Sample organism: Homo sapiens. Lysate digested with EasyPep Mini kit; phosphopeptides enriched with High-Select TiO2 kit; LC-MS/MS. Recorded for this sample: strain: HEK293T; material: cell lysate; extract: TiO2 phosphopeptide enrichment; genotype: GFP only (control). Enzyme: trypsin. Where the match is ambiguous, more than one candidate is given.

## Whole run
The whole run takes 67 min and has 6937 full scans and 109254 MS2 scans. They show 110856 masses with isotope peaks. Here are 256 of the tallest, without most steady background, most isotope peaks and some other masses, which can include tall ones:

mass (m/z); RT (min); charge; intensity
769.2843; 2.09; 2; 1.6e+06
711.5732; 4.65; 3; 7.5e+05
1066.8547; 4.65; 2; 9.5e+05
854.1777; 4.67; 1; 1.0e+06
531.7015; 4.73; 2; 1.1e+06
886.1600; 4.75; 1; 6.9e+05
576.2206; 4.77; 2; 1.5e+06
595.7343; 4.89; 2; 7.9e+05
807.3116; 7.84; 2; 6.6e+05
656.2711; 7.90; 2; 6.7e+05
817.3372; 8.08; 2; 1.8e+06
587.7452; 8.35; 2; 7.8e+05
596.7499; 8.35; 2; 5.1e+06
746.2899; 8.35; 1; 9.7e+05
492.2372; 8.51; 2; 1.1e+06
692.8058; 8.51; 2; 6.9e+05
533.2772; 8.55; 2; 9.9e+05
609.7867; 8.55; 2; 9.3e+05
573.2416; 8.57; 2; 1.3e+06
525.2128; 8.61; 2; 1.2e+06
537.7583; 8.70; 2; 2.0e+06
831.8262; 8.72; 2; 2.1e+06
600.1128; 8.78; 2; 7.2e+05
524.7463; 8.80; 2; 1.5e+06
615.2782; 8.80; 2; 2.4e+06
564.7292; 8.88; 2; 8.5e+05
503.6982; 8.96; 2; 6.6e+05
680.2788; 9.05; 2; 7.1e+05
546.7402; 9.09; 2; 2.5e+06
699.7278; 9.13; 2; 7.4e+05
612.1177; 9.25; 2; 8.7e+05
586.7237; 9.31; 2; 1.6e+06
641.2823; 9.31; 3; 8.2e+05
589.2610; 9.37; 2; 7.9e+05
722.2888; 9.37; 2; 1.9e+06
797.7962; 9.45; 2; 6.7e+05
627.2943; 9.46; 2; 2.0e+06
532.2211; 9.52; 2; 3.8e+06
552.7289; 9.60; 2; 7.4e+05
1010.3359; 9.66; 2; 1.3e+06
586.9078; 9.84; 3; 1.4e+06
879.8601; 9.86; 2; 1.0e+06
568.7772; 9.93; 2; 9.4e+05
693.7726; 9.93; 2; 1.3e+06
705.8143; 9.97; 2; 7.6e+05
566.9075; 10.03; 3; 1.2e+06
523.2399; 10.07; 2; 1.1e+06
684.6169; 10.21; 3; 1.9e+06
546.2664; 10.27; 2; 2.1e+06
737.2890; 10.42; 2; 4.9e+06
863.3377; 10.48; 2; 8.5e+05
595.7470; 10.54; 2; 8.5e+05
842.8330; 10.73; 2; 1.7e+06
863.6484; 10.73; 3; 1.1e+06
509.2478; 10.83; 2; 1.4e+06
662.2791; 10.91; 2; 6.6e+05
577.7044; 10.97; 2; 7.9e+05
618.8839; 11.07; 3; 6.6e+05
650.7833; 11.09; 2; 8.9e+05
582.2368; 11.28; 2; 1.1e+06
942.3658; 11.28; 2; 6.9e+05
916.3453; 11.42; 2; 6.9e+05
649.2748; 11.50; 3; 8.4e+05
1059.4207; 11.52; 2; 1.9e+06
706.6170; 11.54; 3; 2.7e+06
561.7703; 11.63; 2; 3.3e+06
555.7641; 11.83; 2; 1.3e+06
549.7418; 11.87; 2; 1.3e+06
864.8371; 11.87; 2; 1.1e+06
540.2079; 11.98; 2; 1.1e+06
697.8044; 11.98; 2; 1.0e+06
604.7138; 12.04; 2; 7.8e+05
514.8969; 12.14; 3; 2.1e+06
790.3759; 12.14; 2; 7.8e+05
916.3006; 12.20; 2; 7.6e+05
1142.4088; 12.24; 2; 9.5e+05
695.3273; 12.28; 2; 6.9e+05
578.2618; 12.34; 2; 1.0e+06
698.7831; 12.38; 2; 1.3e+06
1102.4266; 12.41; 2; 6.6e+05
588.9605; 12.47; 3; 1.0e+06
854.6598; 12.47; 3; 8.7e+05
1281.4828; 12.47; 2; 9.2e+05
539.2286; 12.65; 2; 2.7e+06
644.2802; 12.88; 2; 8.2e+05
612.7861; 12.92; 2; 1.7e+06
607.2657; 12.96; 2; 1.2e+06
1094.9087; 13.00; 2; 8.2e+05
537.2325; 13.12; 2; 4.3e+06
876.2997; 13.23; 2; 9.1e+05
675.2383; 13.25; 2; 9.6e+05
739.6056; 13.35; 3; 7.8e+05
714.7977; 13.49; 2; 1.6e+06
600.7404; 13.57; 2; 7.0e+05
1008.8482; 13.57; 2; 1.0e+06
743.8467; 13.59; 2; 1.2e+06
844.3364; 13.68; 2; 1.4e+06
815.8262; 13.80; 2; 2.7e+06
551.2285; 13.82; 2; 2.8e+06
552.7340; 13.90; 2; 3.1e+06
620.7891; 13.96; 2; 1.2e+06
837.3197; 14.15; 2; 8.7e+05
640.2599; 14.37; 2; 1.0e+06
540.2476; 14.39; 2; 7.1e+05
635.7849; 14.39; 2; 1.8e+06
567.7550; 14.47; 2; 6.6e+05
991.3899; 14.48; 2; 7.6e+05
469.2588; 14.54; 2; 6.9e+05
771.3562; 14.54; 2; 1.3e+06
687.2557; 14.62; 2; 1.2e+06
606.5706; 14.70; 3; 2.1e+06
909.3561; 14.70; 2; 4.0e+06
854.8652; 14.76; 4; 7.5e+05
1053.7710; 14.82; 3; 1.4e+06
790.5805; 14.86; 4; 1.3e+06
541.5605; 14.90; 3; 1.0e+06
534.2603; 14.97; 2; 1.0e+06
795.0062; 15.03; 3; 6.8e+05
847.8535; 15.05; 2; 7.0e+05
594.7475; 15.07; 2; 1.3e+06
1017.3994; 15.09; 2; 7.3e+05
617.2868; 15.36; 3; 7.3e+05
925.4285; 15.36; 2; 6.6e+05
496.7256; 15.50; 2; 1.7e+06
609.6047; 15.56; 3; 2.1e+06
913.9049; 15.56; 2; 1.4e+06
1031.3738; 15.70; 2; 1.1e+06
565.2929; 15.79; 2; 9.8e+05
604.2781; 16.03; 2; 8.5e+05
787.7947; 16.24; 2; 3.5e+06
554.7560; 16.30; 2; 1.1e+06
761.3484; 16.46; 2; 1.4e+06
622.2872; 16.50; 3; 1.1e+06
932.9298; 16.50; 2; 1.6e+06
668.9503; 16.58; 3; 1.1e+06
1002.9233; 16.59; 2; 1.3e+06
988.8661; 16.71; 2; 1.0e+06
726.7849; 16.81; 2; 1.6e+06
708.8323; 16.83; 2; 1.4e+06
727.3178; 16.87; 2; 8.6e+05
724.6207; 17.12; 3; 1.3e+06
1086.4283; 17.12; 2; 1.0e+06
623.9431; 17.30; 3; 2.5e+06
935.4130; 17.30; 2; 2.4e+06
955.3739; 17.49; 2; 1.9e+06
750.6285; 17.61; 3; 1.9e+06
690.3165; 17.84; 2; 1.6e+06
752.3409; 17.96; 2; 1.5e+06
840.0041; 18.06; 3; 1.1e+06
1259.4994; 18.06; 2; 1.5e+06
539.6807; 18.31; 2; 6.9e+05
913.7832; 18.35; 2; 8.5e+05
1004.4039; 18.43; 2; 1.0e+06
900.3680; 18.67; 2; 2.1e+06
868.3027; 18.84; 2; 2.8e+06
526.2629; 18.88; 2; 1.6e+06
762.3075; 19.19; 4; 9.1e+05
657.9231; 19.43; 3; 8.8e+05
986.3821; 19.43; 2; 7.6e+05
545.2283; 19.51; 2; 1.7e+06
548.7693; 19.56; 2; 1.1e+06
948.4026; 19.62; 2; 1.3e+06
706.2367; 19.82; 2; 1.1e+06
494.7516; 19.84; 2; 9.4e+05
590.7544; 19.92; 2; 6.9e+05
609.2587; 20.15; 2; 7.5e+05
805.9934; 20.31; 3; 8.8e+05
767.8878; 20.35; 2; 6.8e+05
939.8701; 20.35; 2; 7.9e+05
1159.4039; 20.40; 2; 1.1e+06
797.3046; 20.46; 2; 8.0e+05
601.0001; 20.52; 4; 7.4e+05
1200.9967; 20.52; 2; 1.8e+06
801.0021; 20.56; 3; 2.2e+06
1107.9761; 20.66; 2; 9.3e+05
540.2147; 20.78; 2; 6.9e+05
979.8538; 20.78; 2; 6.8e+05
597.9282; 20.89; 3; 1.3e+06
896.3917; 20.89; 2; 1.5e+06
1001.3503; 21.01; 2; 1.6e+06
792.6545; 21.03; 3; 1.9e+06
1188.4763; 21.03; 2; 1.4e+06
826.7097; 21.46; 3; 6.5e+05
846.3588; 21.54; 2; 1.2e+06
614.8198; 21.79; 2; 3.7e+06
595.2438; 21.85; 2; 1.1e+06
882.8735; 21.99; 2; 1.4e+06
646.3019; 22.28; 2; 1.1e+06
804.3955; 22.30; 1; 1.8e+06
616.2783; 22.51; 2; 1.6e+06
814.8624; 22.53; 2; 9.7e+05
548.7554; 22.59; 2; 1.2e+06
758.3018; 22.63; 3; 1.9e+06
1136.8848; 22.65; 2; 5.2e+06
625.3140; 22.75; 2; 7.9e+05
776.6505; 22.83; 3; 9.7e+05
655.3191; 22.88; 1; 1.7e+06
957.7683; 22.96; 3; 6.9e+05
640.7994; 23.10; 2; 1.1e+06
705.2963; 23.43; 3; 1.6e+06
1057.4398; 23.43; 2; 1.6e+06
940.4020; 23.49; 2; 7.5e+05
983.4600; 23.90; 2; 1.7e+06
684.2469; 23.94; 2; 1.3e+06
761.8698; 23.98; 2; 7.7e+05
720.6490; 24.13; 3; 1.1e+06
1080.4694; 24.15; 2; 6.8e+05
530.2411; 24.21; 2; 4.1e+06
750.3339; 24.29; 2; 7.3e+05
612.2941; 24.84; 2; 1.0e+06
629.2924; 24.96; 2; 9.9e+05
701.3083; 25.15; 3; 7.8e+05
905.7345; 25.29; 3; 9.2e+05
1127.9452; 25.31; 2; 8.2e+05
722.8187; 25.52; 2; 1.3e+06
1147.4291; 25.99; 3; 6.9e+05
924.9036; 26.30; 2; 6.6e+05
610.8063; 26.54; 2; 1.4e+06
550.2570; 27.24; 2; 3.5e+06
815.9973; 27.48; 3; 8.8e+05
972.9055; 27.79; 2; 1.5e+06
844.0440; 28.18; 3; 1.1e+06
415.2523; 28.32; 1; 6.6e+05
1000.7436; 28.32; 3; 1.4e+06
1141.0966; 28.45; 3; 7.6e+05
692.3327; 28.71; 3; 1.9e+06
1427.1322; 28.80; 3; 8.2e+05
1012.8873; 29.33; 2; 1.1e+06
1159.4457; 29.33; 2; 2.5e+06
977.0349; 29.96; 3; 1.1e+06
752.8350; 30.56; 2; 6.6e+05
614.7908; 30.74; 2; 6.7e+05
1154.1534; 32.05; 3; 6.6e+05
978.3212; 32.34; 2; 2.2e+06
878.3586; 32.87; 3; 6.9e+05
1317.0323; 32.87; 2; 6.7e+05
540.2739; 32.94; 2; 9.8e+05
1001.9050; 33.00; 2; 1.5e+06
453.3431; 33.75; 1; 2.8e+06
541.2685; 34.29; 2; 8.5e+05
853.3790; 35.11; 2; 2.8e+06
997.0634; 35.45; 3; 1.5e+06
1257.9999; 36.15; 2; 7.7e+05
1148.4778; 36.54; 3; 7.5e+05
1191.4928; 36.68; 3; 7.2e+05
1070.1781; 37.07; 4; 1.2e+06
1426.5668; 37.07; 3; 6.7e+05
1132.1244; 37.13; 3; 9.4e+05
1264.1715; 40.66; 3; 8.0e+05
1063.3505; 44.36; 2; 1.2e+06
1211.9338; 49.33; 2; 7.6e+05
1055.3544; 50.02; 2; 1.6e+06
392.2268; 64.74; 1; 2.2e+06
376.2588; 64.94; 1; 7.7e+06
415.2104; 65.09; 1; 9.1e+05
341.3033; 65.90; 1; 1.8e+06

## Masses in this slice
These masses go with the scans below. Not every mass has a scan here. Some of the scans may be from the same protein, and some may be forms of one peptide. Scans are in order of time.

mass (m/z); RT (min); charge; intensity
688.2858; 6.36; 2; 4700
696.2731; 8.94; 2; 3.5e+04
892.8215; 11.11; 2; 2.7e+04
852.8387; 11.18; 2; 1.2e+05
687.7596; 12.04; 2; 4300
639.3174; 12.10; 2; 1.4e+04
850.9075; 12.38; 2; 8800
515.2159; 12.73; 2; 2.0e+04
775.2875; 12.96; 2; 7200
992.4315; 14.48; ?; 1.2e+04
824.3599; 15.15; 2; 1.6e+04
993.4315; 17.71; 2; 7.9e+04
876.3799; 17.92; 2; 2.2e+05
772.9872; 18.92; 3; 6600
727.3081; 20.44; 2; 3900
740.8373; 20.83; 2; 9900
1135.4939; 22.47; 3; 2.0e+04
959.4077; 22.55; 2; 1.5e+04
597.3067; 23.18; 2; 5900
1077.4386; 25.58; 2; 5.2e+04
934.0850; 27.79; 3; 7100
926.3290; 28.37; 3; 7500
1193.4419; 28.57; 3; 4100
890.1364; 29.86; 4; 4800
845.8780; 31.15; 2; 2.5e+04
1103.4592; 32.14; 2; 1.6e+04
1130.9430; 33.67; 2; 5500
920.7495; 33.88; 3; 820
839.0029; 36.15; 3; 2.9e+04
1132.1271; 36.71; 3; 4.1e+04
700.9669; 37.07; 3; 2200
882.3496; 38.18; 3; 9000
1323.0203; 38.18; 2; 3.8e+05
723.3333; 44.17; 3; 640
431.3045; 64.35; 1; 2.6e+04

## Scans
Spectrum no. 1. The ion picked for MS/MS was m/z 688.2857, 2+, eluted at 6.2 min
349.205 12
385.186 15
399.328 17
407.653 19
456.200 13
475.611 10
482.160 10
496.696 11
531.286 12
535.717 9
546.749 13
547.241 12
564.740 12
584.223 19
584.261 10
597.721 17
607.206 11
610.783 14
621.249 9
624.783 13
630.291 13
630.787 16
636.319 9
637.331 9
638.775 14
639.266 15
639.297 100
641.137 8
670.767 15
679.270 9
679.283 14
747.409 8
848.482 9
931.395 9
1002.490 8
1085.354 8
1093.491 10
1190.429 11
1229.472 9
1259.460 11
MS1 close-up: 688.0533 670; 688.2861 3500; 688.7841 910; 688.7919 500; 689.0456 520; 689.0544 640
Likeliest peptide: GKS[Phospho]EEESAETTK [fairly high, 95%]
Protein: ATP-dependent RNA helicase DDX18 (DDX18, Q9NVP1)
What each peak is: 349.21 y3, 482.16 b4, 531.29 y5-H2O, 546.75 y10-H3PO4^2+, 610.78 y11-H3PO4^2+, 636.32 y6, 639.30 precursor-H3PO4^2+, 679.28 precursor-H2O^2+, 1190.43 y10, 1229.47 b11

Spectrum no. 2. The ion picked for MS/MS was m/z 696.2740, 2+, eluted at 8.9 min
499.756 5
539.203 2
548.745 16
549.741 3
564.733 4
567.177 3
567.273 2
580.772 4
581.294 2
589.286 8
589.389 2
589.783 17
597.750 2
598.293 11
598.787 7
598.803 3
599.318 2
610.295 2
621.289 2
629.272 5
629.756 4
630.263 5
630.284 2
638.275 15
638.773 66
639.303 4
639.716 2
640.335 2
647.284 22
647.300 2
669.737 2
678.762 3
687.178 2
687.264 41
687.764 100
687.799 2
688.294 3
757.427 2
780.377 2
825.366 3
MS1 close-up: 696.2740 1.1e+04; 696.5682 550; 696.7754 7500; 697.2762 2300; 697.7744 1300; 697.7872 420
Likeliest peptide: QS[Phospho]PSSS[Phospho]PTRER [very low, 30%] or QS[Phospho]PSSSPT[Phospho]RER [very low, 25%] or something unlisted [low, 45%]
Protein: Choline-phosphate cytidylyltransferase A (PCYT1A, P49585), if the peptide is right
What each peak is under the best match: 499.76 y9-H3PO4^2+, 548.75 y9^2+, 567.18 b5, 647.28 precursor-H3PO4^2+, 687.26 precursor-H2O^2+, 687.76 precursor-NH3^2+, 825.37 y6

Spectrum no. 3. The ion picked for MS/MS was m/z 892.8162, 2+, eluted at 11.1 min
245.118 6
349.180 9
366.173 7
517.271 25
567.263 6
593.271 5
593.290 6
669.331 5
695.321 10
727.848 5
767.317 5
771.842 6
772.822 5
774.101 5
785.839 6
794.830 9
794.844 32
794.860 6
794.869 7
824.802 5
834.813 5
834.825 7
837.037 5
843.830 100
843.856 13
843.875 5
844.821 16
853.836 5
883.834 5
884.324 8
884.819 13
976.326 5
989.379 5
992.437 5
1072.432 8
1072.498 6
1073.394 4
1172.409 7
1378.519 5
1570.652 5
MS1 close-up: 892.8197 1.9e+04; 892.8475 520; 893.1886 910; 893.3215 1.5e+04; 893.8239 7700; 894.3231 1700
Likeliest peptide: HEVS[Phospho]ASTQS[Phospho]T[Phospho]PASSR [very low, 35%] or HEVSAS[Phospho]TQS[Phospho]T[Phospho]PASSR [very low, 35%] or HEVSAST[Phospho]QS[Phospho]T[Phospho]PASSR [very low, 5%] or something unlisted [very low, 25%]
Protein: Spectrin beta chain, non-erythrocytic 1 (SPTBN1, Q01082), if the peptide is right
What each peak is under the best match: 349.18 y3, 366.17 b3, 517.27 y5, 593.27 b6-H3PO4, 767.32 y7-H3PO4, 843.83 precursor-H3PO4^2+, 976.33 y8-NH3, 989.38 b9-H3PO4

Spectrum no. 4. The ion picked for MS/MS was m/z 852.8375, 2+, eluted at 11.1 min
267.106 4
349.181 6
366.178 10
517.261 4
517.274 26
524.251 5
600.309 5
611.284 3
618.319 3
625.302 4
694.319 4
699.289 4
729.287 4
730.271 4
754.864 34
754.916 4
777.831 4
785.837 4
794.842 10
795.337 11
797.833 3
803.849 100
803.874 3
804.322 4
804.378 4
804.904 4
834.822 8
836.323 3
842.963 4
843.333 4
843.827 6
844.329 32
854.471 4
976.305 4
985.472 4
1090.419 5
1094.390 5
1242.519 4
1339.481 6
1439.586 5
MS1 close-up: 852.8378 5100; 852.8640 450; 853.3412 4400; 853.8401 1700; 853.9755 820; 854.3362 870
Likeliest peptide: HEVSASTQS[Phospho]T[Phospho]PASSR [low, 50%] or HEVSAST[Phospho]QS[Phospho]TPASSR [very low, 25%] or HEVSAST[Phospho]QST[Phospho]PASSR [very low, 20%]
Protein: Spectrin beta chain, non-erythrocytic 1 (SPTBN1, Q01082)
What each peak is under the best match: 267.11 b2, 349.18 y3, 366.18 b3, 517.27 y5, 524.25 b5, 600.31 y6-H3PO4, 611.28 b6, 694.32 b7-H2O, 803.85 precursor-H3PO4^2+, 843.83 precursor-H2O^2+, 844.33 precursor-NH3^2+, 976.31 y8-NH3, 1090.42 b10-H3PO4, 1094.39 y9, 1339.48 y12

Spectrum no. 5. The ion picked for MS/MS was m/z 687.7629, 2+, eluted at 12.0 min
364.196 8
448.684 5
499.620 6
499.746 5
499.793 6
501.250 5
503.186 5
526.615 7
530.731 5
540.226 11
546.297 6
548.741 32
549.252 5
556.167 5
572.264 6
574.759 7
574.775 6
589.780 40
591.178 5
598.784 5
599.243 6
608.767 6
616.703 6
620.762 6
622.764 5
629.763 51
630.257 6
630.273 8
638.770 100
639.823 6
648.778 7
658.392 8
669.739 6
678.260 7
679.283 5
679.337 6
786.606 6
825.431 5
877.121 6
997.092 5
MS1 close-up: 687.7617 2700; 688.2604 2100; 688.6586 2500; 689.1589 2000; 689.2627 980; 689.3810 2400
Likeliest peptide: [Gln->pyro-Glu]-QS[Phospho]PSSSPT[Phospho]RER [very low, 30%] or [Gln->pyro-Glu]-QS[Phospho]PSSS[Phospho]PTRER [very low, 25%] or something unlisted [low, 45%]
Protein: Choline-phosphate cytidylyltransferase A (PCYT1A, P49585), if the peptide is right
What each peak is under the best match: 364.20 y6-H3PO4^2+, 499.75 y9-H3PO4^2+, 540.23 y9-NH3^2+, 548.74 y9^2+, 638.77 precursor-H3PO4^2+

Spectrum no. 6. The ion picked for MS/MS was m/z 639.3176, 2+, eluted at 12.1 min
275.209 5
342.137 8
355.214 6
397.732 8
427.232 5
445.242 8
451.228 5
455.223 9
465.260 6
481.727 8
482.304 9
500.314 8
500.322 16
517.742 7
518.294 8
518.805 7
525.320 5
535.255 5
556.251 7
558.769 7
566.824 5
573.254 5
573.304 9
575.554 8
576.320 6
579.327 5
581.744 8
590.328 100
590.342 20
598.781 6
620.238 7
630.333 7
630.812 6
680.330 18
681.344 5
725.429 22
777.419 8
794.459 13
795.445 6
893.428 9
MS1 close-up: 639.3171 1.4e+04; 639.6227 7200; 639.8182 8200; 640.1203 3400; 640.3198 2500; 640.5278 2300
Likeliest peptide: GSQLS[Phospho]PQPQKK [high, 98%]
Protein: Alpha-protein kinase 3 (ALPK3, Q96L96)
What each peak is: 275.21 y2, 397.73 y7-H3PO4^2+, 451.23 int(PQPQ), 455.22 b5-H3PO4, 500.32 y4, 518.29 y9-H3PO4^2+, 558.77 y9-NH3^2+, 579.33 int(PQPQK), 590.33 precursor-H3PO4^2+, 630.81 precursor-NH3^2+, 680.33 b7-H3PO4, 725.43 y6, 794.46 y7-H3PO4

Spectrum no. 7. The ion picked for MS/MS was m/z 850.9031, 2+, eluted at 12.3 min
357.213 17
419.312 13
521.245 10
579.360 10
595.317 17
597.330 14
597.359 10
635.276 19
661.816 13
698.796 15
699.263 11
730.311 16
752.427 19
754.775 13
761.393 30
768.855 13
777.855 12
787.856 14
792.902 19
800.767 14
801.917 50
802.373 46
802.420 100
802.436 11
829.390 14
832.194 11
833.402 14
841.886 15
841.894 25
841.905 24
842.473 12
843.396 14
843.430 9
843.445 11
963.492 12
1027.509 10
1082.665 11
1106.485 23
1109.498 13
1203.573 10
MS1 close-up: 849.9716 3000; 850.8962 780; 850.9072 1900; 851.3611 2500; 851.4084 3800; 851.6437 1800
Likeliest peptide: KIDTHPSPSHS[Phospho]STVK [low, 40%] or KIDTHPSPSHSS[Phospho]TVK [very low, 25%] or KIDTHPS[Phospho]PSHSSTVK [very low, 15%] or KIDTHPSPSHSST[Phospho]VK [very low, 5%] or something unlisted [very low, 15%]
Protein: THO complex subunit 2 (THOC2, Q8NI27)
What each peak is under the best match: 357.21 b3, 595.32 b5, 730.31 y13^2+, 761.39 b7-H2O, 768.86 b14-H2O^2+, 777.86 b14^2+, 801.92 precursor-H3PO4^2+, 841.89 precursor-H2O^2+, 963.49 b9, 1106.49 y10

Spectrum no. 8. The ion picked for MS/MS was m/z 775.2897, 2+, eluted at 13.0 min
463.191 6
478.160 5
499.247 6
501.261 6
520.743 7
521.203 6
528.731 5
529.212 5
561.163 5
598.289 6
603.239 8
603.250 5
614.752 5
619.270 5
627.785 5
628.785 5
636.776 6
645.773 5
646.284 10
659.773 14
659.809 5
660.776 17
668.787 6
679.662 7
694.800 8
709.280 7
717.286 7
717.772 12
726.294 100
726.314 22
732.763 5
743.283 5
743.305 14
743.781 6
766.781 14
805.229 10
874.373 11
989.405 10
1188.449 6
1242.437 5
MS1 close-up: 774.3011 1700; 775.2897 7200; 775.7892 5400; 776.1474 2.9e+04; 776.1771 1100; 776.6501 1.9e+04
Likeliest peptide: DKKDEEEDM[Oxidation]S[Phospho]LD [high, 99%]
Protein: Proteasomal ubiquitin receptor ADRM1 (ADRM1, Q16186)
What each peak is: 463.19 y4-H3PO4, 561.16 y4, 598.29 b5-H2O, 603.24 b10-H3PO4^2+, 659.77 b11-H3PO4^2+, 668.79 y11-H3PO4^2+, 717.77 y11^2+, 726.29 precursor-H3PO4^2+, 743.28 precursor-CH4SO^2+, 743.78 precursor-CH4SO^2+ 13C, 766.78 precursor-NH3^2+, 805.23 y6, 874.37 b7, 989.41 b8, 1242.44 y10-CH4SO

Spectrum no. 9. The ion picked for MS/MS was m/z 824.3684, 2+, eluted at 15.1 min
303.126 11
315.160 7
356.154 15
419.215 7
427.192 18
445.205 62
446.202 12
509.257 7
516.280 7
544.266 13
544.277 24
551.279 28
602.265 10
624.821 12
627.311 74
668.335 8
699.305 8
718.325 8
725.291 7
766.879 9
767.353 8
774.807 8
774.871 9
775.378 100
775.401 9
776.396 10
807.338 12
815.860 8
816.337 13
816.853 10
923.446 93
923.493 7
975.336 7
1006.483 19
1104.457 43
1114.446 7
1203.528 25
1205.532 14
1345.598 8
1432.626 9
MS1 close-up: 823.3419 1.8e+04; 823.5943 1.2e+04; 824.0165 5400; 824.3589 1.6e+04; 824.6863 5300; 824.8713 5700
Likeliest peptide: SQSAAVT[Phospho]PSSTTSSTR [fairly high, 90%]
Protein: Proteasomal ubiquitin receptor ADRM1 (ADRM1, Q16186)
What each peak is: 303.13 b3, 356.15 b4-H2O, 427.19 b5-H2O, 445.21 b5, 516.28 a6, 544.28 b6, 551.28 y5, 602.27 y11^2+, 627.31 b7-H3PO4, 725.29 b7, 775.38 precursor-H3PO4^2+, 815.86 precursor-NH3^2+, 923.45 y9, 1006.48 y10-H3PO4, 1104.46 y10, 1203.53 y11, 1345.60 y13, 1432.63 y14

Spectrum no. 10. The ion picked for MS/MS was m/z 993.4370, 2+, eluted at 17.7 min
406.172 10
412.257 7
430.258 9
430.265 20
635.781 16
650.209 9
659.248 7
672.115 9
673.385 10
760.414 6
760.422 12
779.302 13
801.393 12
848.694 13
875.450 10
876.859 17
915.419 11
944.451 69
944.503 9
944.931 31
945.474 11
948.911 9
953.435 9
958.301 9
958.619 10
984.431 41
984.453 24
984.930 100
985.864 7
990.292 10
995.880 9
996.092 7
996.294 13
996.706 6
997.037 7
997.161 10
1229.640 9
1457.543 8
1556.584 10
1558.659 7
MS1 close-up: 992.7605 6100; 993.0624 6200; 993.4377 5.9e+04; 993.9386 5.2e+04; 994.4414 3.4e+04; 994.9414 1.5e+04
Likeliest peptide: ASPSC[Carbamidomethyl]SS[Phospho]PTRDSSGVPVSK [low, 45%] or AS[Phospho]PSC[Carbamidomethyl]SSPTRDSSGVPVSK [very low, 20%] or ASPSC[Carbamidomethyl]S[Phospho]SPTRDSSGVPVSK [very low, 10%] or ASPS[Phospho]C[Carbamidomethyl]SSPTRDSSGVPVSK [very low, 10%]
Protein: NOP protein chaperone 1 (NOPCHAP1, Q8N5I9)
What each peak is under the best match: 412.26 y4-H2O, 430.27 y4, 659.25 b7-H3PO4, 673.39 y7, 760.42 y8, 875.45 y9, 876.86 b17^2+, 944.45 precursor-H3PO4^2+, 948.91 y18-H2O^2+, 984.43 precursor-H2O^2+, 984.93 precursor-NH3^2+, 1229.64 y12, 1457.54 b14, 1556.58 b15

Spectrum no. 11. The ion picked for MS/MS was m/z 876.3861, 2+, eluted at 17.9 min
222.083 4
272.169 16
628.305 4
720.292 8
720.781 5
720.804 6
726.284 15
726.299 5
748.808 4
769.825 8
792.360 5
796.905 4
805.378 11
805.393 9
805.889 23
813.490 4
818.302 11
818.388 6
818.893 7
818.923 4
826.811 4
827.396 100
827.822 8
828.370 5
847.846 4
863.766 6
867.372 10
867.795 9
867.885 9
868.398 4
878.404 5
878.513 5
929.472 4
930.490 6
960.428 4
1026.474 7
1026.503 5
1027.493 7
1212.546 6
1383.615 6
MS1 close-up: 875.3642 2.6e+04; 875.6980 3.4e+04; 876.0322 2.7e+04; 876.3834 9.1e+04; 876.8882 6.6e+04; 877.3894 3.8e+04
Likeliest peptide: VNVPEESRN[Deamidated]GET[Phospho]SPR [low, 55%] or something unlisted [low, 45%]
Protein: Gamma-adducin (ADD3, Q9UEY8), if the peptide is right
What each peak is: 272.17 y2, 628.31 y6-H3PO4, 720.29 y12^2+, 726.28 y6, 769.83 y13^2+, 827.40 precursor-H3PO4^2+, 867.37 precursor-H2O^2+, 867.89 precursor-NH3^2+, 1026.47 b9, 1212.55 b11

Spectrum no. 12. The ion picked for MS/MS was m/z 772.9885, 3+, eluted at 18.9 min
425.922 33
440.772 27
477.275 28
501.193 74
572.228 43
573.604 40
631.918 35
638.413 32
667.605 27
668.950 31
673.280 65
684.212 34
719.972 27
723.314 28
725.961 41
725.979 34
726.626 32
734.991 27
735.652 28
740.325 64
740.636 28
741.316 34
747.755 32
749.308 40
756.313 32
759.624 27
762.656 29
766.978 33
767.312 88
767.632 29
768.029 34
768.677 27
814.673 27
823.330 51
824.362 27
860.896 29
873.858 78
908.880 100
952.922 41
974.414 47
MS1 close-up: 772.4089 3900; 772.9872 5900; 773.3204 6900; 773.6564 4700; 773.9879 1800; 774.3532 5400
Likeliest peptide: AAGDGEATTPEERES[Phospho]PTVS[Phospho]PR [low, 50%] or AAGDGEATTPEERES[Phospho]PT[Phospho]VSPR [very low, 10%] or AAGDGEATTPEERESPT[Phospho]VS[Phospho]PR [very low, 10%] or AAGDGEATT[Phospho]PEERES[Phospho]PTVSPR [very low, 5%] or something unlisted [very low, 25%]
Protein: Alpha-protein kinase 3 (ALPK3, Q96L96), if the peptide is right
What each peak is under the best match: 501.19 b6, 572.23 b7, 673.28 b8, 723.31 y12-H3PO4^2+, 740.33 precursor-H3PO4^3+, 749.31 y20^3+, 756.31 b9-H2O, 766.98 precursor-H2O^3+, 767.31 precursor-NH3^3+, 824.36 y14-H3PO4^2+, 908.88 y15^2+, 952.92 y17-H3PO4^2+, 974.41 b19-H3PO4^2+

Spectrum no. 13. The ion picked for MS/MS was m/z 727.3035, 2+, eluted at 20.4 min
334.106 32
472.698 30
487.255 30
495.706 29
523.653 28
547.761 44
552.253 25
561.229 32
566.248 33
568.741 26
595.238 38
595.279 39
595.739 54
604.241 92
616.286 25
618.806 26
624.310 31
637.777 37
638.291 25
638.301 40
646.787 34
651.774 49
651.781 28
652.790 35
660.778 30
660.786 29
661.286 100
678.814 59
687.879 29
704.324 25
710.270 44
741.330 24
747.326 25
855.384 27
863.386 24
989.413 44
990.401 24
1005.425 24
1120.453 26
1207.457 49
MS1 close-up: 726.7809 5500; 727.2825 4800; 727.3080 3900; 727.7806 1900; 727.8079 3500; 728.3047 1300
Likeliest peptide: DKKDEEEDMSLD [high, 99%]
Protein: Proteasomal ubiquitin receptor ADRM1 (ADRM1, Q16186)
What each peak is: 334.11 int(DMS), 487.26 b4, 595.24 b10-H2O^2+, 595.74 b10-NH3^2+, 604.24 b10^2+, 616.29 b5, 651.78 b11-H2O^2+, 660.79 b11^2+, 661.29 y11-NH3^2+, 989.41 b8, 1120.45 b9, 1207.46 b10

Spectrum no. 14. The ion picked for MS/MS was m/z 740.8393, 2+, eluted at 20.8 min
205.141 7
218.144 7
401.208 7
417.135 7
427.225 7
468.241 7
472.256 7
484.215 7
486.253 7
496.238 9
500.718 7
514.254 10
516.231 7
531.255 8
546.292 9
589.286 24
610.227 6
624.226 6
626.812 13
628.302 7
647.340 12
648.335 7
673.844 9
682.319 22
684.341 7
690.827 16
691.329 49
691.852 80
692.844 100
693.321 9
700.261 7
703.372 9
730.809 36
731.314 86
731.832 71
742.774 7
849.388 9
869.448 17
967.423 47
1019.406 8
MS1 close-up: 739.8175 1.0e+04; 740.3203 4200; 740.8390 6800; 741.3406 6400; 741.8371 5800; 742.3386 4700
Likeliest peptide: ESSPIPS[Phospho]PTSDRK [medium, 80%] or ESSPIPSPTS[Phospho]DRK [very low, 10%]
Protein: Spectrin beta chain, non-erythrocytic 1 (SPTBN1, Q01082)
What each peak is under the best match: 484.22 y8^2+, 486.25 a5, 496.24 b5-H2O, 514.25 b5, 589.29 y10^2+, 691.85 precursor-H3PO4^2+, 703.37 y6, 731.83 precursor-H2O^2+, 869.45 y8-H3PO4, 967.42 y8

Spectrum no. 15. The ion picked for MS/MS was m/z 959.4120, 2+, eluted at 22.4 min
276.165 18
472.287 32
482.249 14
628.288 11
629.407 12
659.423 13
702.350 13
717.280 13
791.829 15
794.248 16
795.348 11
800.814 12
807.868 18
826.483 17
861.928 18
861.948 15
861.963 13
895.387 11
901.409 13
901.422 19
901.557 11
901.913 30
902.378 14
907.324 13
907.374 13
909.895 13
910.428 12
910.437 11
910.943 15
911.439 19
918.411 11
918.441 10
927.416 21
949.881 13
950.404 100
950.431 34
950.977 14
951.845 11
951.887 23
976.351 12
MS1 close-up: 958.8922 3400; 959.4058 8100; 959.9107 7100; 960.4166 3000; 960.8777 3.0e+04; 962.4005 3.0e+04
Likeliest peptide: EM[Oxidation]GT[Phospho]PLADT[Phospho]PTRPVTR [medium, 80%] or EM[Oxidation]GT[Phospho]PLADTPT[Phospho]RPVTR [very low, 5%]
Protein: Dihydropyrimidinase-related protein 5 (DPYSL5, Q9BPU6)
What each peak is under the best match: 276.17 y2, 472.29 y4, 702.35 y12^2+, 826.48 y7, 910.43 precursor-H3PO4^2+, 927.42 precursor-CH4SO^2+, 950.40 precursor-H2O^2+

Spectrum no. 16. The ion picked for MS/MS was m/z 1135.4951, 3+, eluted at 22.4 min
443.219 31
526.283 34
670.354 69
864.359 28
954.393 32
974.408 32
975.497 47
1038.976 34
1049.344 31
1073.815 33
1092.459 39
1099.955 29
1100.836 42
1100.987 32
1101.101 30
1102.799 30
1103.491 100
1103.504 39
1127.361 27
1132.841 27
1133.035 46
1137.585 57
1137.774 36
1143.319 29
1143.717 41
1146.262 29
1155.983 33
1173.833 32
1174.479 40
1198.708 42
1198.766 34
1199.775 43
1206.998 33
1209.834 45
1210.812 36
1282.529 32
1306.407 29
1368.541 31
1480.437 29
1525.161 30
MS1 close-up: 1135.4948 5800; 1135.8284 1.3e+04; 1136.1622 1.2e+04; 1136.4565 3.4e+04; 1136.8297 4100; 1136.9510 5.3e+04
Likeliest peptide: NAVASVQNGPGGGPSSSSIGSASKSDES[Phospho]STEETDK [very low, 20%] or NAVASVQNGPGGGPSSSSIGSASKSDESS[Phospho]TEETDK [very low, 15%] or NAVASVQNGPGGGPSSSSIGSASKS[Phospho]DESSTEETDK [very low, 5%] or something unlisted [low, 60%]
Protein: THO complex subunit 2 (THOC2, Q8NI27), if the peptide is right
What each peak is under the best match: 443.22 b5, 670.35 b7, 1099.96 y21^2+, 1282.53 y26^2+, 1525.16 y31^2+

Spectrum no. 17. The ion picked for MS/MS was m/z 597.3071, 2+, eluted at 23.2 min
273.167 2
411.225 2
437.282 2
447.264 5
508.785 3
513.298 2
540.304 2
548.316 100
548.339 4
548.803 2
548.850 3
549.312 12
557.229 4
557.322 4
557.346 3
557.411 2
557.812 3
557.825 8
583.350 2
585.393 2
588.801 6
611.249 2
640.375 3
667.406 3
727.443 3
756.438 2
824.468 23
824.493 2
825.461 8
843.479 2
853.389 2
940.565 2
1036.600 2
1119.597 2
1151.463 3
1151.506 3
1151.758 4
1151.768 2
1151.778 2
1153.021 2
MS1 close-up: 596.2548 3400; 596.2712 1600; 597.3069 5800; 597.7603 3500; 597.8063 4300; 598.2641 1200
Likeliest peptide: RALLETAS[Phospho]PR [medium, 80%] or RALLET[Phospho]ASPR [very low, 10%]
Protein: Centromere protein T (CENPT, Q96BT3)
What each peak is under the best match: 437.28 b4-NH3, 548.32 precursor-H3PO4^2+, 583.35 b5, 588.80 precursor-NH3^2+, 611.25 y5, 824.47 b8-H3PO4, 853.39 y7

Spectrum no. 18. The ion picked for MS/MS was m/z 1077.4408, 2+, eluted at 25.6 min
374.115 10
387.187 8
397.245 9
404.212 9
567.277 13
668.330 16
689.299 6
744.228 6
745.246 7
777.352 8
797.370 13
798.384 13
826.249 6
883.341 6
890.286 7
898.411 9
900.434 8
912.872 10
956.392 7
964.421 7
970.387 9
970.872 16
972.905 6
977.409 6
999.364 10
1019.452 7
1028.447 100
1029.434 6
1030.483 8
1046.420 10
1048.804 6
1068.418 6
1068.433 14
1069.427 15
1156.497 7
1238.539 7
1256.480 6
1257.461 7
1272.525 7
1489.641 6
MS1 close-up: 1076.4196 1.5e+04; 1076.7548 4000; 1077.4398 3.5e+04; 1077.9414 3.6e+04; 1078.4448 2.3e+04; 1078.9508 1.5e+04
Likeliest peptide: LTSIGS[Phospho]DEDEETETYQEK [low, 50%] or LTS[Phospho]IGSDEDEETETYQEK [very low, 35%] or LT[Phospho]SIGSDEDEETETYQEK [very low, 15%]
Protein: Solute carrier family 12 member 6 (SLC12A6, Q9UHW9)
What each peak is under the best match: 387.19 y3-NH3, 397.25 b4-H2O, 404.21 y3, 567.28 y4, 668.33 y5, 797.37 y6, 883.34 b8, 898.41 y7, 970.39 y16^2+, 1028.45 precursor-H3PO4^2+, 1029.43 b10-H3PO4, 1068.43 precursor-H2O^2+, 1156.50 y9, 1256.48 b11, 1489.64 b14-H3PO4

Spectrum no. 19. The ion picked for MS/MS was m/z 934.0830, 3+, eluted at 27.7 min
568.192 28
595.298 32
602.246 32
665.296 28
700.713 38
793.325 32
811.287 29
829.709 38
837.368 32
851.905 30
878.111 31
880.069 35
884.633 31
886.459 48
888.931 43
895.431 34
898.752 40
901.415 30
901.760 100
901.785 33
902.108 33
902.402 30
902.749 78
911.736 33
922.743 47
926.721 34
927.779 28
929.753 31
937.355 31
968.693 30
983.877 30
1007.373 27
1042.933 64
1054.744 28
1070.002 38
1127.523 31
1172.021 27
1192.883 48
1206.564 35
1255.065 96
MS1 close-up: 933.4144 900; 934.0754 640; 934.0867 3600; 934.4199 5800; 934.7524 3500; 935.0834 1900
Likeliest peptide: YQEQGGEASPQRTWEQQQEVVS[Phospho]R [very low, 35%] or YQEQGGEAS[Phospho]PQRTWEQQQEVVSR [very low, 15%] or YQEQGGEASPQRT[Phospho]WEQQQEVVSR [very low, 5%] or something unlisted [low, 45%]
Protein: Drebrin-like protein (DBNL, Q9UJU6), if the peptide is right
What each peak is under the best match: 901.42 precursor-H3PO4^3+, 1172.02 b20-NH3^2+, 1255.07 y21^2+

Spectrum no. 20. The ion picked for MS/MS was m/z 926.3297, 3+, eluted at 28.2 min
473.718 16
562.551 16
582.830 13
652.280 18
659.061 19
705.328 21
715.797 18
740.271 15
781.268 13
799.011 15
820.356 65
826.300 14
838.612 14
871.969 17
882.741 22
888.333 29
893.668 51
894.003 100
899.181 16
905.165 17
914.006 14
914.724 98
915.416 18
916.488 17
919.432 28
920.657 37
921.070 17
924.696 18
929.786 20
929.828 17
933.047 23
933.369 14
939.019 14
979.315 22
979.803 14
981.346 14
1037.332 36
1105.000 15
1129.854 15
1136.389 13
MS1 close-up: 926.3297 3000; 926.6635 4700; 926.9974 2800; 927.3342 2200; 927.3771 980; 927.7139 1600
Likeliest peptide: KVHPYEDS[Phospho]DS[Phospho]S[Phospho]EDEVDWQDTR [very low, 30%] or KVHPY[Phospho]EDS[Phospho]DSS[Phospho]EDEVDWQDTR [very low, 10%] or KVHPY[Phospho]EDSDS[Phospho]S[Phospho]EDEVDWQDTR [very low, 10%] or KVHPY[Phospho]EDS[Phospho]DS[Phospho]SEDEVDWQDTR [very low, 5%] or something unlisted [low, 45%]
Protein: Serine/threonine-protein kinase RIO3 (RIOK3, O14730), if the peptide is right
What each peak is under the best match: 705.33 y5, 820.36 y6, 893.67 precursor-H3PO4^3+, 894.00 precursor-H3PO4^3+ 13C, 919.43 y7, 920.66 precursor-NH3^3+, 929.79 b14^2+, 979.32 b15^2+, 1129.85 b17^2+

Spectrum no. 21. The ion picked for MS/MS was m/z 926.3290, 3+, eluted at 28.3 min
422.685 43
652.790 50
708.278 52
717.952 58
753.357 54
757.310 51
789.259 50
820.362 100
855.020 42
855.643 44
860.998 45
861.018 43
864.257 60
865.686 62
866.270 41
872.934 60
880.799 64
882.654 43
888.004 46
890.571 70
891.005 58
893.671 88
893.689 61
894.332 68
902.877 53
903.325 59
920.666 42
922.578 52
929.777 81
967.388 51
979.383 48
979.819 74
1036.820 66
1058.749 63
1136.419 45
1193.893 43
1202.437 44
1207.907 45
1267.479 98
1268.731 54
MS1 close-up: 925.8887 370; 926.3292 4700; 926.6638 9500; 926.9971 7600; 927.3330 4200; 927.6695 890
Likeliest peptide: KVHPYEDS[Phospho]DS[Phospho]S[Phospho]EDEVDWQDTR [very low, 25%] or something unlisted [medium, 75%]
Protein: Serine/threonine-protein kinase RIO3 (RIOK3, O14730), if the peptide is right
What each peak is: 820.36 y6, 880.80 b14-H3PO4^2+, 893.67 precursor-H3PO4^3+, 920.67 precursor-NH3^3+, 929.78 b14^2+, 1036.82 b16^2+, 1193.89 b18^2+, 1202.44 b19-H3PO4^2+

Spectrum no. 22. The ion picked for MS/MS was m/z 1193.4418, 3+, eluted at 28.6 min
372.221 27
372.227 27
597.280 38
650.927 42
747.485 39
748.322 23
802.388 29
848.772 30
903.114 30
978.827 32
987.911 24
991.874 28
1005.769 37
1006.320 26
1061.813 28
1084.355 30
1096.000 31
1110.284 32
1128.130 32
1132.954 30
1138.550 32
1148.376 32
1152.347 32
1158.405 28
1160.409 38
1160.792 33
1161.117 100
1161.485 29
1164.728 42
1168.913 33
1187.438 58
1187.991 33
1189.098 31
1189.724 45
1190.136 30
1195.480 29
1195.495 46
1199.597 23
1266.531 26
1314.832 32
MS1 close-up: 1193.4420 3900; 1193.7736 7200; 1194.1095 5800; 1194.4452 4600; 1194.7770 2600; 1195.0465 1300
Likeliest peptide: no confident match

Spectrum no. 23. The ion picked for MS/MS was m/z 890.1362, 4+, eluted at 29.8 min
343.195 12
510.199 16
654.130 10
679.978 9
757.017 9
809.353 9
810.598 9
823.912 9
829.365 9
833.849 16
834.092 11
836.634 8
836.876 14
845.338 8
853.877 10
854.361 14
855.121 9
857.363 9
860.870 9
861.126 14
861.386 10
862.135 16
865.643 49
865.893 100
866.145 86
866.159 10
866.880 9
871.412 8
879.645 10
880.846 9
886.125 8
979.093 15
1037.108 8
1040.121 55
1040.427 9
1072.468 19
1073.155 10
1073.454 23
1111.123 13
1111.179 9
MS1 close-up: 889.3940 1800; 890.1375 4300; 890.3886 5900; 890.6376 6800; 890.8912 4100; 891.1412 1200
Likeliest peptide: LLGPAPEDDGGHNDHSQPQASQDQDSHTLS[Phospho]PQV [low, 60%] or something unlisted [low, 40%]
Protein: Zinc finger protein 592 (ZNF592, Q92610), if the peptide is right
What each peak is: 343.20 y3, 510.20 y4, 860.87 y15^2+, 861.39 y7, 865.64 precursor-H3PO4^4+, 865.89 precursor-H3PO4^4+ 13C, 866.15 precursor-H3PO4^4+ 13C2, 979.09 b28^3+, 1072.47 b30^3+, 1111.12 y31^3+

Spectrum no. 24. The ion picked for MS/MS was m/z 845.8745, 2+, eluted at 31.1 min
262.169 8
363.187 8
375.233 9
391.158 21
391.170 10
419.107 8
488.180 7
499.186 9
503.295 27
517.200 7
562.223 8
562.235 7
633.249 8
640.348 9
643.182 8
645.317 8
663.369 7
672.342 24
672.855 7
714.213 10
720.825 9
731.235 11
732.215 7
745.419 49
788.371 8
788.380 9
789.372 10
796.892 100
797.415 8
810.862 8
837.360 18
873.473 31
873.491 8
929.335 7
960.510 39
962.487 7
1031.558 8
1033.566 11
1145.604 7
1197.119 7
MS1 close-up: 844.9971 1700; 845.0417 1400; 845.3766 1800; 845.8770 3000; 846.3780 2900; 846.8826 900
Likeliest peptide: SYS[Phospho]AGNASQLEQLSR [medium, 75%] or S[Phospho]YSAGNASQLEQLSR [very low, 25%]
Protein: KN motif and ankyrin repeat domain-containing protein 1 (KANK1, Q14678)
What each peak is under the best match: 375.23 y3, 391.16 b4-H3PO4, 503.30 y4, 562.22 b6-H3PO4, 643.18 b6-NH3, 714.21 b7-NH3, 720.83 y13^2+, 731.24 b7, 745.42 y6, 796.89 precursor-H3PO4^2+, 837.36 precursor-NH3^2+, 873.47 y7, 960.51 y8, 1031.56 y9, 1145.60 y10

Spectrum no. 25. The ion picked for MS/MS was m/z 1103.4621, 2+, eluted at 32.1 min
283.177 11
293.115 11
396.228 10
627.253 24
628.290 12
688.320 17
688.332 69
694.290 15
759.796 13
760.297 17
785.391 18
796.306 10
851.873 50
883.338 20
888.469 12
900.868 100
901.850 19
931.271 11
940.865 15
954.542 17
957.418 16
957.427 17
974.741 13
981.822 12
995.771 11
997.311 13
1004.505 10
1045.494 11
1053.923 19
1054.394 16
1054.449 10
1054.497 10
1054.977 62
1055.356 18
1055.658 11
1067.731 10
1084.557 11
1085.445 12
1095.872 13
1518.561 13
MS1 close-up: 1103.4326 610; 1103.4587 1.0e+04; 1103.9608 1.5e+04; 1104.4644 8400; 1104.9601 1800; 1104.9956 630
Likeliest peptide: EYIPGQPPLS[Phospho]QSSDSS[Phospho]PTR [very low, 25%] or EYIPGQPPLS[Phospho]QSSDSSPT[Phospho]R [very low, 15%] or EYIPGQPPLSQS[Phospho]SDSS[Phospho]PTR [very low, 10%] or EYIPGQPPLS[Phospho]QSSDS[Phospho]SPTR [very low, 10%] or something unlisted [low, 40%]
Protein: Bifunctional glutamate/proline--tRNA ligase (EPRS1, P07814), if the peptide is right
What each peak is under the best match: 293.12 b2, 396.23 int(IPGQ), 627.25 y5, 688.33 b6, 759.80 y13^2+, 760.30 y13^2+ 13C, 785.39 b7, 851.87 y16-H3PO4^2+, 900.87 y16^2+, 957.42 y17^2+, 1518.56 y13

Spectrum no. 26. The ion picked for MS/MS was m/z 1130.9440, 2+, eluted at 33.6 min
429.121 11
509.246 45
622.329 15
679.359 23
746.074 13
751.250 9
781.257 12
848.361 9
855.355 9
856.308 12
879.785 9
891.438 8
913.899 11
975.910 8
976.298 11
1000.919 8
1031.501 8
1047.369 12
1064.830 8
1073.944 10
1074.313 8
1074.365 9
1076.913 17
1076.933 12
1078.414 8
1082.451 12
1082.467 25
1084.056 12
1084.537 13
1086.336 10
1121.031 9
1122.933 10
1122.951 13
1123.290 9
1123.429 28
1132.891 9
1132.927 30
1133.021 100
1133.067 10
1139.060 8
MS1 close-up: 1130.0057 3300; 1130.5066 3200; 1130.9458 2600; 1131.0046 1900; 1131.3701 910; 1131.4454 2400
Likeliest peptide: MGMGNNYSGGYGT[Phospho]PDGLGGYGR [low, 55%] or something unlisted [low, 45%]
Protein: Heterogeneous nuclear ribonucleoprotein H3 (HNRNPH3, P31942), if the peptide is right
What each peak is: 509.25 y5, 622.33 y6, 679.36 y7, 751.25 b7-NH3, 891.44 y9, 1031.50 y11-H3PO4

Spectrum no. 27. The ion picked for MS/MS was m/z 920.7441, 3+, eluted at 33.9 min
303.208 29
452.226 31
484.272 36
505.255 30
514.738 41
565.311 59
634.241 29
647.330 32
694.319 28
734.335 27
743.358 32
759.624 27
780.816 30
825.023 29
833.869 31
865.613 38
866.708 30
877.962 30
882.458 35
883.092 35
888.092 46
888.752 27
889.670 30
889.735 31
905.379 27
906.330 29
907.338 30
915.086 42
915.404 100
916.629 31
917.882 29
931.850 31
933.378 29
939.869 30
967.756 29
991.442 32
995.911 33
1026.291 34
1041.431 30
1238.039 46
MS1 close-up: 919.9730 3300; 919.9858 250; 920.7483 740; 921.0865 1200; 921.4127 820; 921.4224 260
Likeliest peptide: ERPTPSLNNNC[Carbamidomethyl]TTSEDS[Phospho]LVLYNR [very low, 35%] or ERPTPSLNNNC[Carbamidomethyl]TTS[Phospho]EDSLVLYNR [very low, 10%] or ERPTPSLNNNC[Carbamidomethyl]T[Phospho]TSEDSLVLYNR [very low, 5%] or ERPTPSLNNNC[Carbamidomethyl]TT[Phospho]SEDSLVLYNR [very low, 5%] or something unlisted [low, 45%]
Protein: Bifunctional glutamate/proline--tRNA ligase (EPRS1, P07814), if the peptide is right
What each peak is under the best match: 452.23 y3, 505.26 b9^2+, 565.31 y4, 734.34 b13-H2O^2+, 888.09 precursor-H3PO4^3+, 915.09 precursor-NH3^3+, 933.38 y15^2+, 1238.04 y21^2+

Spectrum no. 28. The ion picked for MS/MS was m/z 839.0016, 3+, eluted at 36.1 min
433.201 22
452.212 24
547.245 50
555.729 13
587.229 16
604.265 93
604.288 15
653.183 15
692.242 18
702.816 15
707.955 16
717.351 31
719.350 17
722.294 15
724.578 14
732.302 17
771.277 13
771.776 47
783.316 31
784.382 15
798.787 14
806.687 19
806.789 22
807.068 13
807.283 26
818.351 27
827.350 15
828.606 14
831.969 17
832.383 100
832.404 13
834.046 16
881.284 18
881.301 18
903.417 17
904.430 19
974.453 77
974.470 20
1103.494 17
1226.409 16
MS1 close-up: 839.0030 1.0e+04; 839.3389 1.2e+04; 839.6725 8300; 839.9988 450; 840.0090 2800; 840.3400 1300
Likeliest peptide: SAS[Phospho]PDDDLGSSNWEAADLGNEER [medium, 70%] or S[Phospho]ASPDDDLGSSNWEAADLGNEER [very low, 25%]
Protein: Small acidic protein (SMAP, O00193)
What each peak is under the best match: 433.20 y3, 452.21 y8^2+, 547.25 y4, 604.27 y5, 653.18 b6, 717.35 y6, 783.32 b8-H3PO4, 832.38 y7, 881.28 b8, 903.42 y8, 974.45 y9, 1103.49 y10, 1226.41 b12

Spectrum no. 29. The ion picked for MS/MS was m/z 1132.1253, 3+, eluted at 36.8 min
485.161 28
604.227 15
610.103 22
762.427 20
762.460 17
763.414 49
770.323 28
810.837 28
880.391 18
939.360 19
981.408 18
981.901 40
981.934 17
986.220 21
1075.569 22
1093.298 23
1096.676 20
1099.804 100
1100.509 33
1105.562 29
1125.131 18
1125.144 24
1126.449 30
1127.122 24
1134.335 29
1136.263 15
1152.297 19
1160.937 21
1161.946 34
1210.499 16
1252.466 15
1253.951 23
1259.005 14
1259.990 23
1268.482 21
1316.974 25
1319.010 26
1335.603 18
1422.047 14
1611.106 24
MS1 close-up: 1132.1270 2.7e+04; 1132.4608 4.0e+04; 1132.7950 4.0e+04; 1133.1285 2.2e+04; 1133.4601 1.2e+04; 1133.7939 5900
Likeliest peptide: FEEES[Phospho]KEPVADEEEEDSDDDVEPITEFR [low, 40%] or FEEESKEPVADEEEEDS[Phospho]DDDVEPITEFR [very low, 20%] or something unlisted [low, 40%]
Protein: Methylosome subunit pICln (CLNS1A, P54105), if the peptide is right
What each peak is under the best match: 604.23 b5-H3PO4, 762.43 y6, 981.41 b17-H3PO4^2+, 981.90 b17-H3PO4^2+ 13C, 1105.56 y9, 1126.45 precursor-NH3^3+, 1252.47 b21^2+, 1316.97 b22^2+, 1335.60 y11, 1422.05 b24^2+

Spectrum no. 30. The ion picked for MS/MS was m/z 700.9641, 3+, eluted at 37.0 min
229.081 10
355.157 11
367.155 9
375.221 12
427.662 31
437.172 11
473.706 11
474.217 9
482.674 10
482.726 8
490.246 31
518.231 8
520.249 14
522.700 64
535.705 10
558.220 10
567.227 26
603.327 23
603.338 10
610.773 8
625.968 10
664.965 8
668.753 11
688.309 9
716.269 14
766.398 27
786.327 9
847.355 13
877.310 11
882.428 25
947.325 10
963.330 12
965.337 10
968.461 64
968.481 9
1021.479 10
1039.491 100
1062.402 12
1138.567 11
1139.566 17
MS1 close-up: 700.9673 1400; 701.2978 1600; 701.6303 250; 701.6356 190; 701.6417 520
Likeliest peptide: S[Phospho]PHISNC[Carbamidomethyl]SVASDYLDLDK [medium, 70%] or SPHIS[Phospho]NC[Carbamidomethyl]SVASDYLDLDK [very low, 15%]
Protein: RAD51-associated protein 1 (RAD51AP1, Q96B01)
What each peak is under the best match: 375.22 y3, 482.73 b9-H3PO4^2+, 490.25 y4, 518.23 b10-H3PO4^2+, 520.25 y9^2+, 522.70 b9-H2O^2+, 558.22 b10-H2O^2+, 567.23 b10^2+, 603.34 y5, 716.27 b6, 766.40 y6, 963.33 b8, 968.46 y8, 1021.48 y9-H2O, 1039.49 y9, 1062.40 b9, 1138.57 y10

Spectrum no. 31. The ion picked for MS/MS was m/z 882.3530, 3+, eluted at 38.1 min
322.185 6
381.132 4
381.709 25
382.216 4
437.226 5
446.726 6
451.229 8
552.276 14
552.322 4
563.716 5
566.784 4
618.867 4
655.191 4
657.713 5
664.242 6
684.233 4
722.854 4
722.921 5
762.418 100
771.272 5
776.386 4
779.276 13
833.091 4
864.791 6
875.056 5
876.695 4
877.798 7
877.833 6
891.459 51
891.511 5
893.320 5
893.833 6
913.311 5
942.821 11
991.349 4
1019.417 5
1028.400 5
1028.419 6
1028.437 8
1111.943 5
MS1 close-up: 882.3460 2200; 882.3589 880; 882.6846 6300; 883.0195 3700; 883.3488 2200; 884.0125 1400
Likeliest peptide: EPVADEEEEDS[Phospho]DDDVEPITEFR [fairly high, 90%]
Protein: Methylosome subunit pICln (CLNS1A, P54105)
What each peak is: 322.19 y2, 381.71 y6^2+, 437.23 y7-H2O^2+, 451.23 y3, 552.28 y4, 762.42 y6, 891.46 y7, 1028.40 b9

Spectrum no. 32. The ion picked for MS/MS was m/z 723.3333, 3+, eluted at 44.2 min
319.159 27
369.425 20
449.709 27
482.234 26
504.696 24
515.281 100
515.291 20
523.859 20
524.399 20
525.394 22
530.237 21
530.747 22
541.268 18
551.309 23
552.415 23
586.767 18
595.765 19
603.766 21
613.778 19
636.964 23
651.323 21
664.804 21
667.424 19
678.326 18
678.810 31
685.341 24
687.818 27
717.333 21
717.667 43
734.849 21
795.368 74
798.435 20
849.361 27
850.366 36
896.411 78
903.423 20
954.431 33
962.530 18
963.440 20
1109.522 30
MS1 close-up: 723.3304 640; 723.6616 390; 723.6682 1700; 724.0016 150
Likeliest peptide: no reliable match

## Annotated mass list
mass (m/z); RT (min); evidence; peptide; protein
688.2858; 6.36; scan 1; GKS[Phospho]EEESAETTK; DDX18
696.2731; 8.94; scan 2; QS[Phospho]PSSS[Phospho]PTRER (only a guess); PCYT1A, if the peptide is right
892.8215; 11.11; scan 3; HEVS[Phospho]ASTQS[Phospho]T[Phospho]PASSR (only a guess); SPTBN1, if the peptide is right
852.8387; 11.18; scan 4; HEVSASTQS[Phospho]T[Phospho]PASSR (site uncertain); SPTBN1
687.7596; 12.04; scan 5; [Gln->pyro-Glu]-QS[Phospho]PSSSPT[Phospho]RER (only a guess); PCYT1A, if the peptide is right
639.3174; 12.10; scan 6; GSQLS[Phospho]PQPQKK; ALPK3
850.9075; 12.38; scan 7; KIDTHPSPSHS[Phospho]STVK (site uncertain); THOC2
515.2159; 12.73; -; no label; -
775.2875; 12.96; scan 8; DKKDEEEDM[Oxidation]S[Phospho]LD; ADRM1
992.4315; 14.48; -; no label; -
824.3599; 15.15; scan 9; SQSAAVT[Phospho]PSSTTSSTR; ADRM1
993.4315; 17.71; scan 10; ASPSC[Carbamidomethyl]SS[Phospho]PTRDSSGVPVSK (site uncertain); NOPCHAP1
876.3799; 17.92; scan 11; VNVPEESRN[Deamidated]GET[Phospho]SPR (uncertain); ADD3, if the peptide is right
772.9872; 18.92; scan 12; AAGDGEATTPEERES[Phospho]PTVS[Phospho]PR (uncertain); ALPK3, if the peptide is right
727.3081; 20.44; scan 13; DKKDEEEDMSLD; ADRM1
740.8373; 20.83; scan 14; ESSPIPS[Phospho]PTSDRK (site uncertain); SPTBN1
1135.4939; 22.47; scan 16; NAVASVQNGPGGGPSSSSIGSASKSDES[Phospho]STEETDK (only a guess); THOC2, if the peptide is right
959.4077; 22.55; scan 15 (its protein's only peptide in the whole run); EM[Oxidation]GT[Phospho]PLADT[Phospho]PTRPVTR (site uncertain); DPYSL5 (rests on one peptide)
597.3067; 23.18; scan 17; RALLETAS[Phospho]PR (site uncertain); CENPT
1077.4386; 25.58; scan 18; LTSIGS[Phospho]DEDEETETYQEK (site uncertain); SLC12A6
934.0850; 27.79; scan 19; YQEQGGEASPQRTWEQQQEVVS[Phospho]R (only a guess); DBNL, if the peptide is right
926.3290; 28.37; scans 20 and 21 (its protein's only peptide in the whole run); KVHPYEDS[Phospho]DS[Phospho]S[Phospho]EDEVDWQDTR (only a guess); RIOK3, if the peptide is right (rests on one peptide)
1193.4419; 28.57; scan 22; no label; -
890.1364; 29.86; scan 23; LLGPAPEDDGGHNDHSQPQASQDQDSHTLS[Phospho]PQV (uncertain); ZNF592, if the peptide is right
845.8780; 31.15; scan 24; SYS[Phospho]AGNASQLEQLSR (site uncertain); KANK1
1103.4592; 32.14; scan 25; EYIPGQPPLS[Phospho]QSSDSS[Phospho]PTR (only a guess); EPRS1, if the peptide is right
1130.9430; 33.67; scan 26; MGMGNNYSGGYGT[Phospho]PDGLGGYGR (uncertain); HNRNPH3, if the peptide is right
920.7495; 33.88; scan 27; ERPTPSLNNNC[Carbamidomethyl]TTSEDS[Phospho]LVLYNR (only a guess); EPRS1, if the peptide is right
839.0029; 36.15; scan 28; SAS[Phospho]PDDDLGSSNWEAADLGNEER (site uncertain); SMAP
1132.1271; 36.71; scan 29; FEEES[Phospho]KEPVADEEEEDSDDDVEPITEFR (only a guess); CLNS1A, if the peptide is right
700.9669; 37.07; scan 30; S[Phospho]PHISNC[Carbamidomethyl]SVASDYLDLDK (site uncertain); RAD51AP1
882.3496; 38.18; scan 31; EPVADEEEEDS[Phospho]DDDVEPITEFR; CLNS1A
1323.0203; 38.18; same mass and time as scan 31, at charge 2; EPVADEEEEDS[Phospho]DDDVEPITEFR; CLNS1A
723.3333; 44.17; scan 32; no label; -
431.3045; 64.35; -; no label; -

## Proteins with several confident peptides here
- Scans 4 and 14: 2 peptides of Spectrin beta chain, non-erythrocytic 1 (SPTBN1, Q01082). These scans cover residues 2163-2175 and 2311-2325 of its 2364 residues. Scan 3 may belong here too.
- Scans 8, 9 and 13: 2 peptides of Proteasomal ubiquitin receptor ADRM1 (ADRM1, Q16186). These scans cover residues 211-226 and 396-407 of its 407 residues.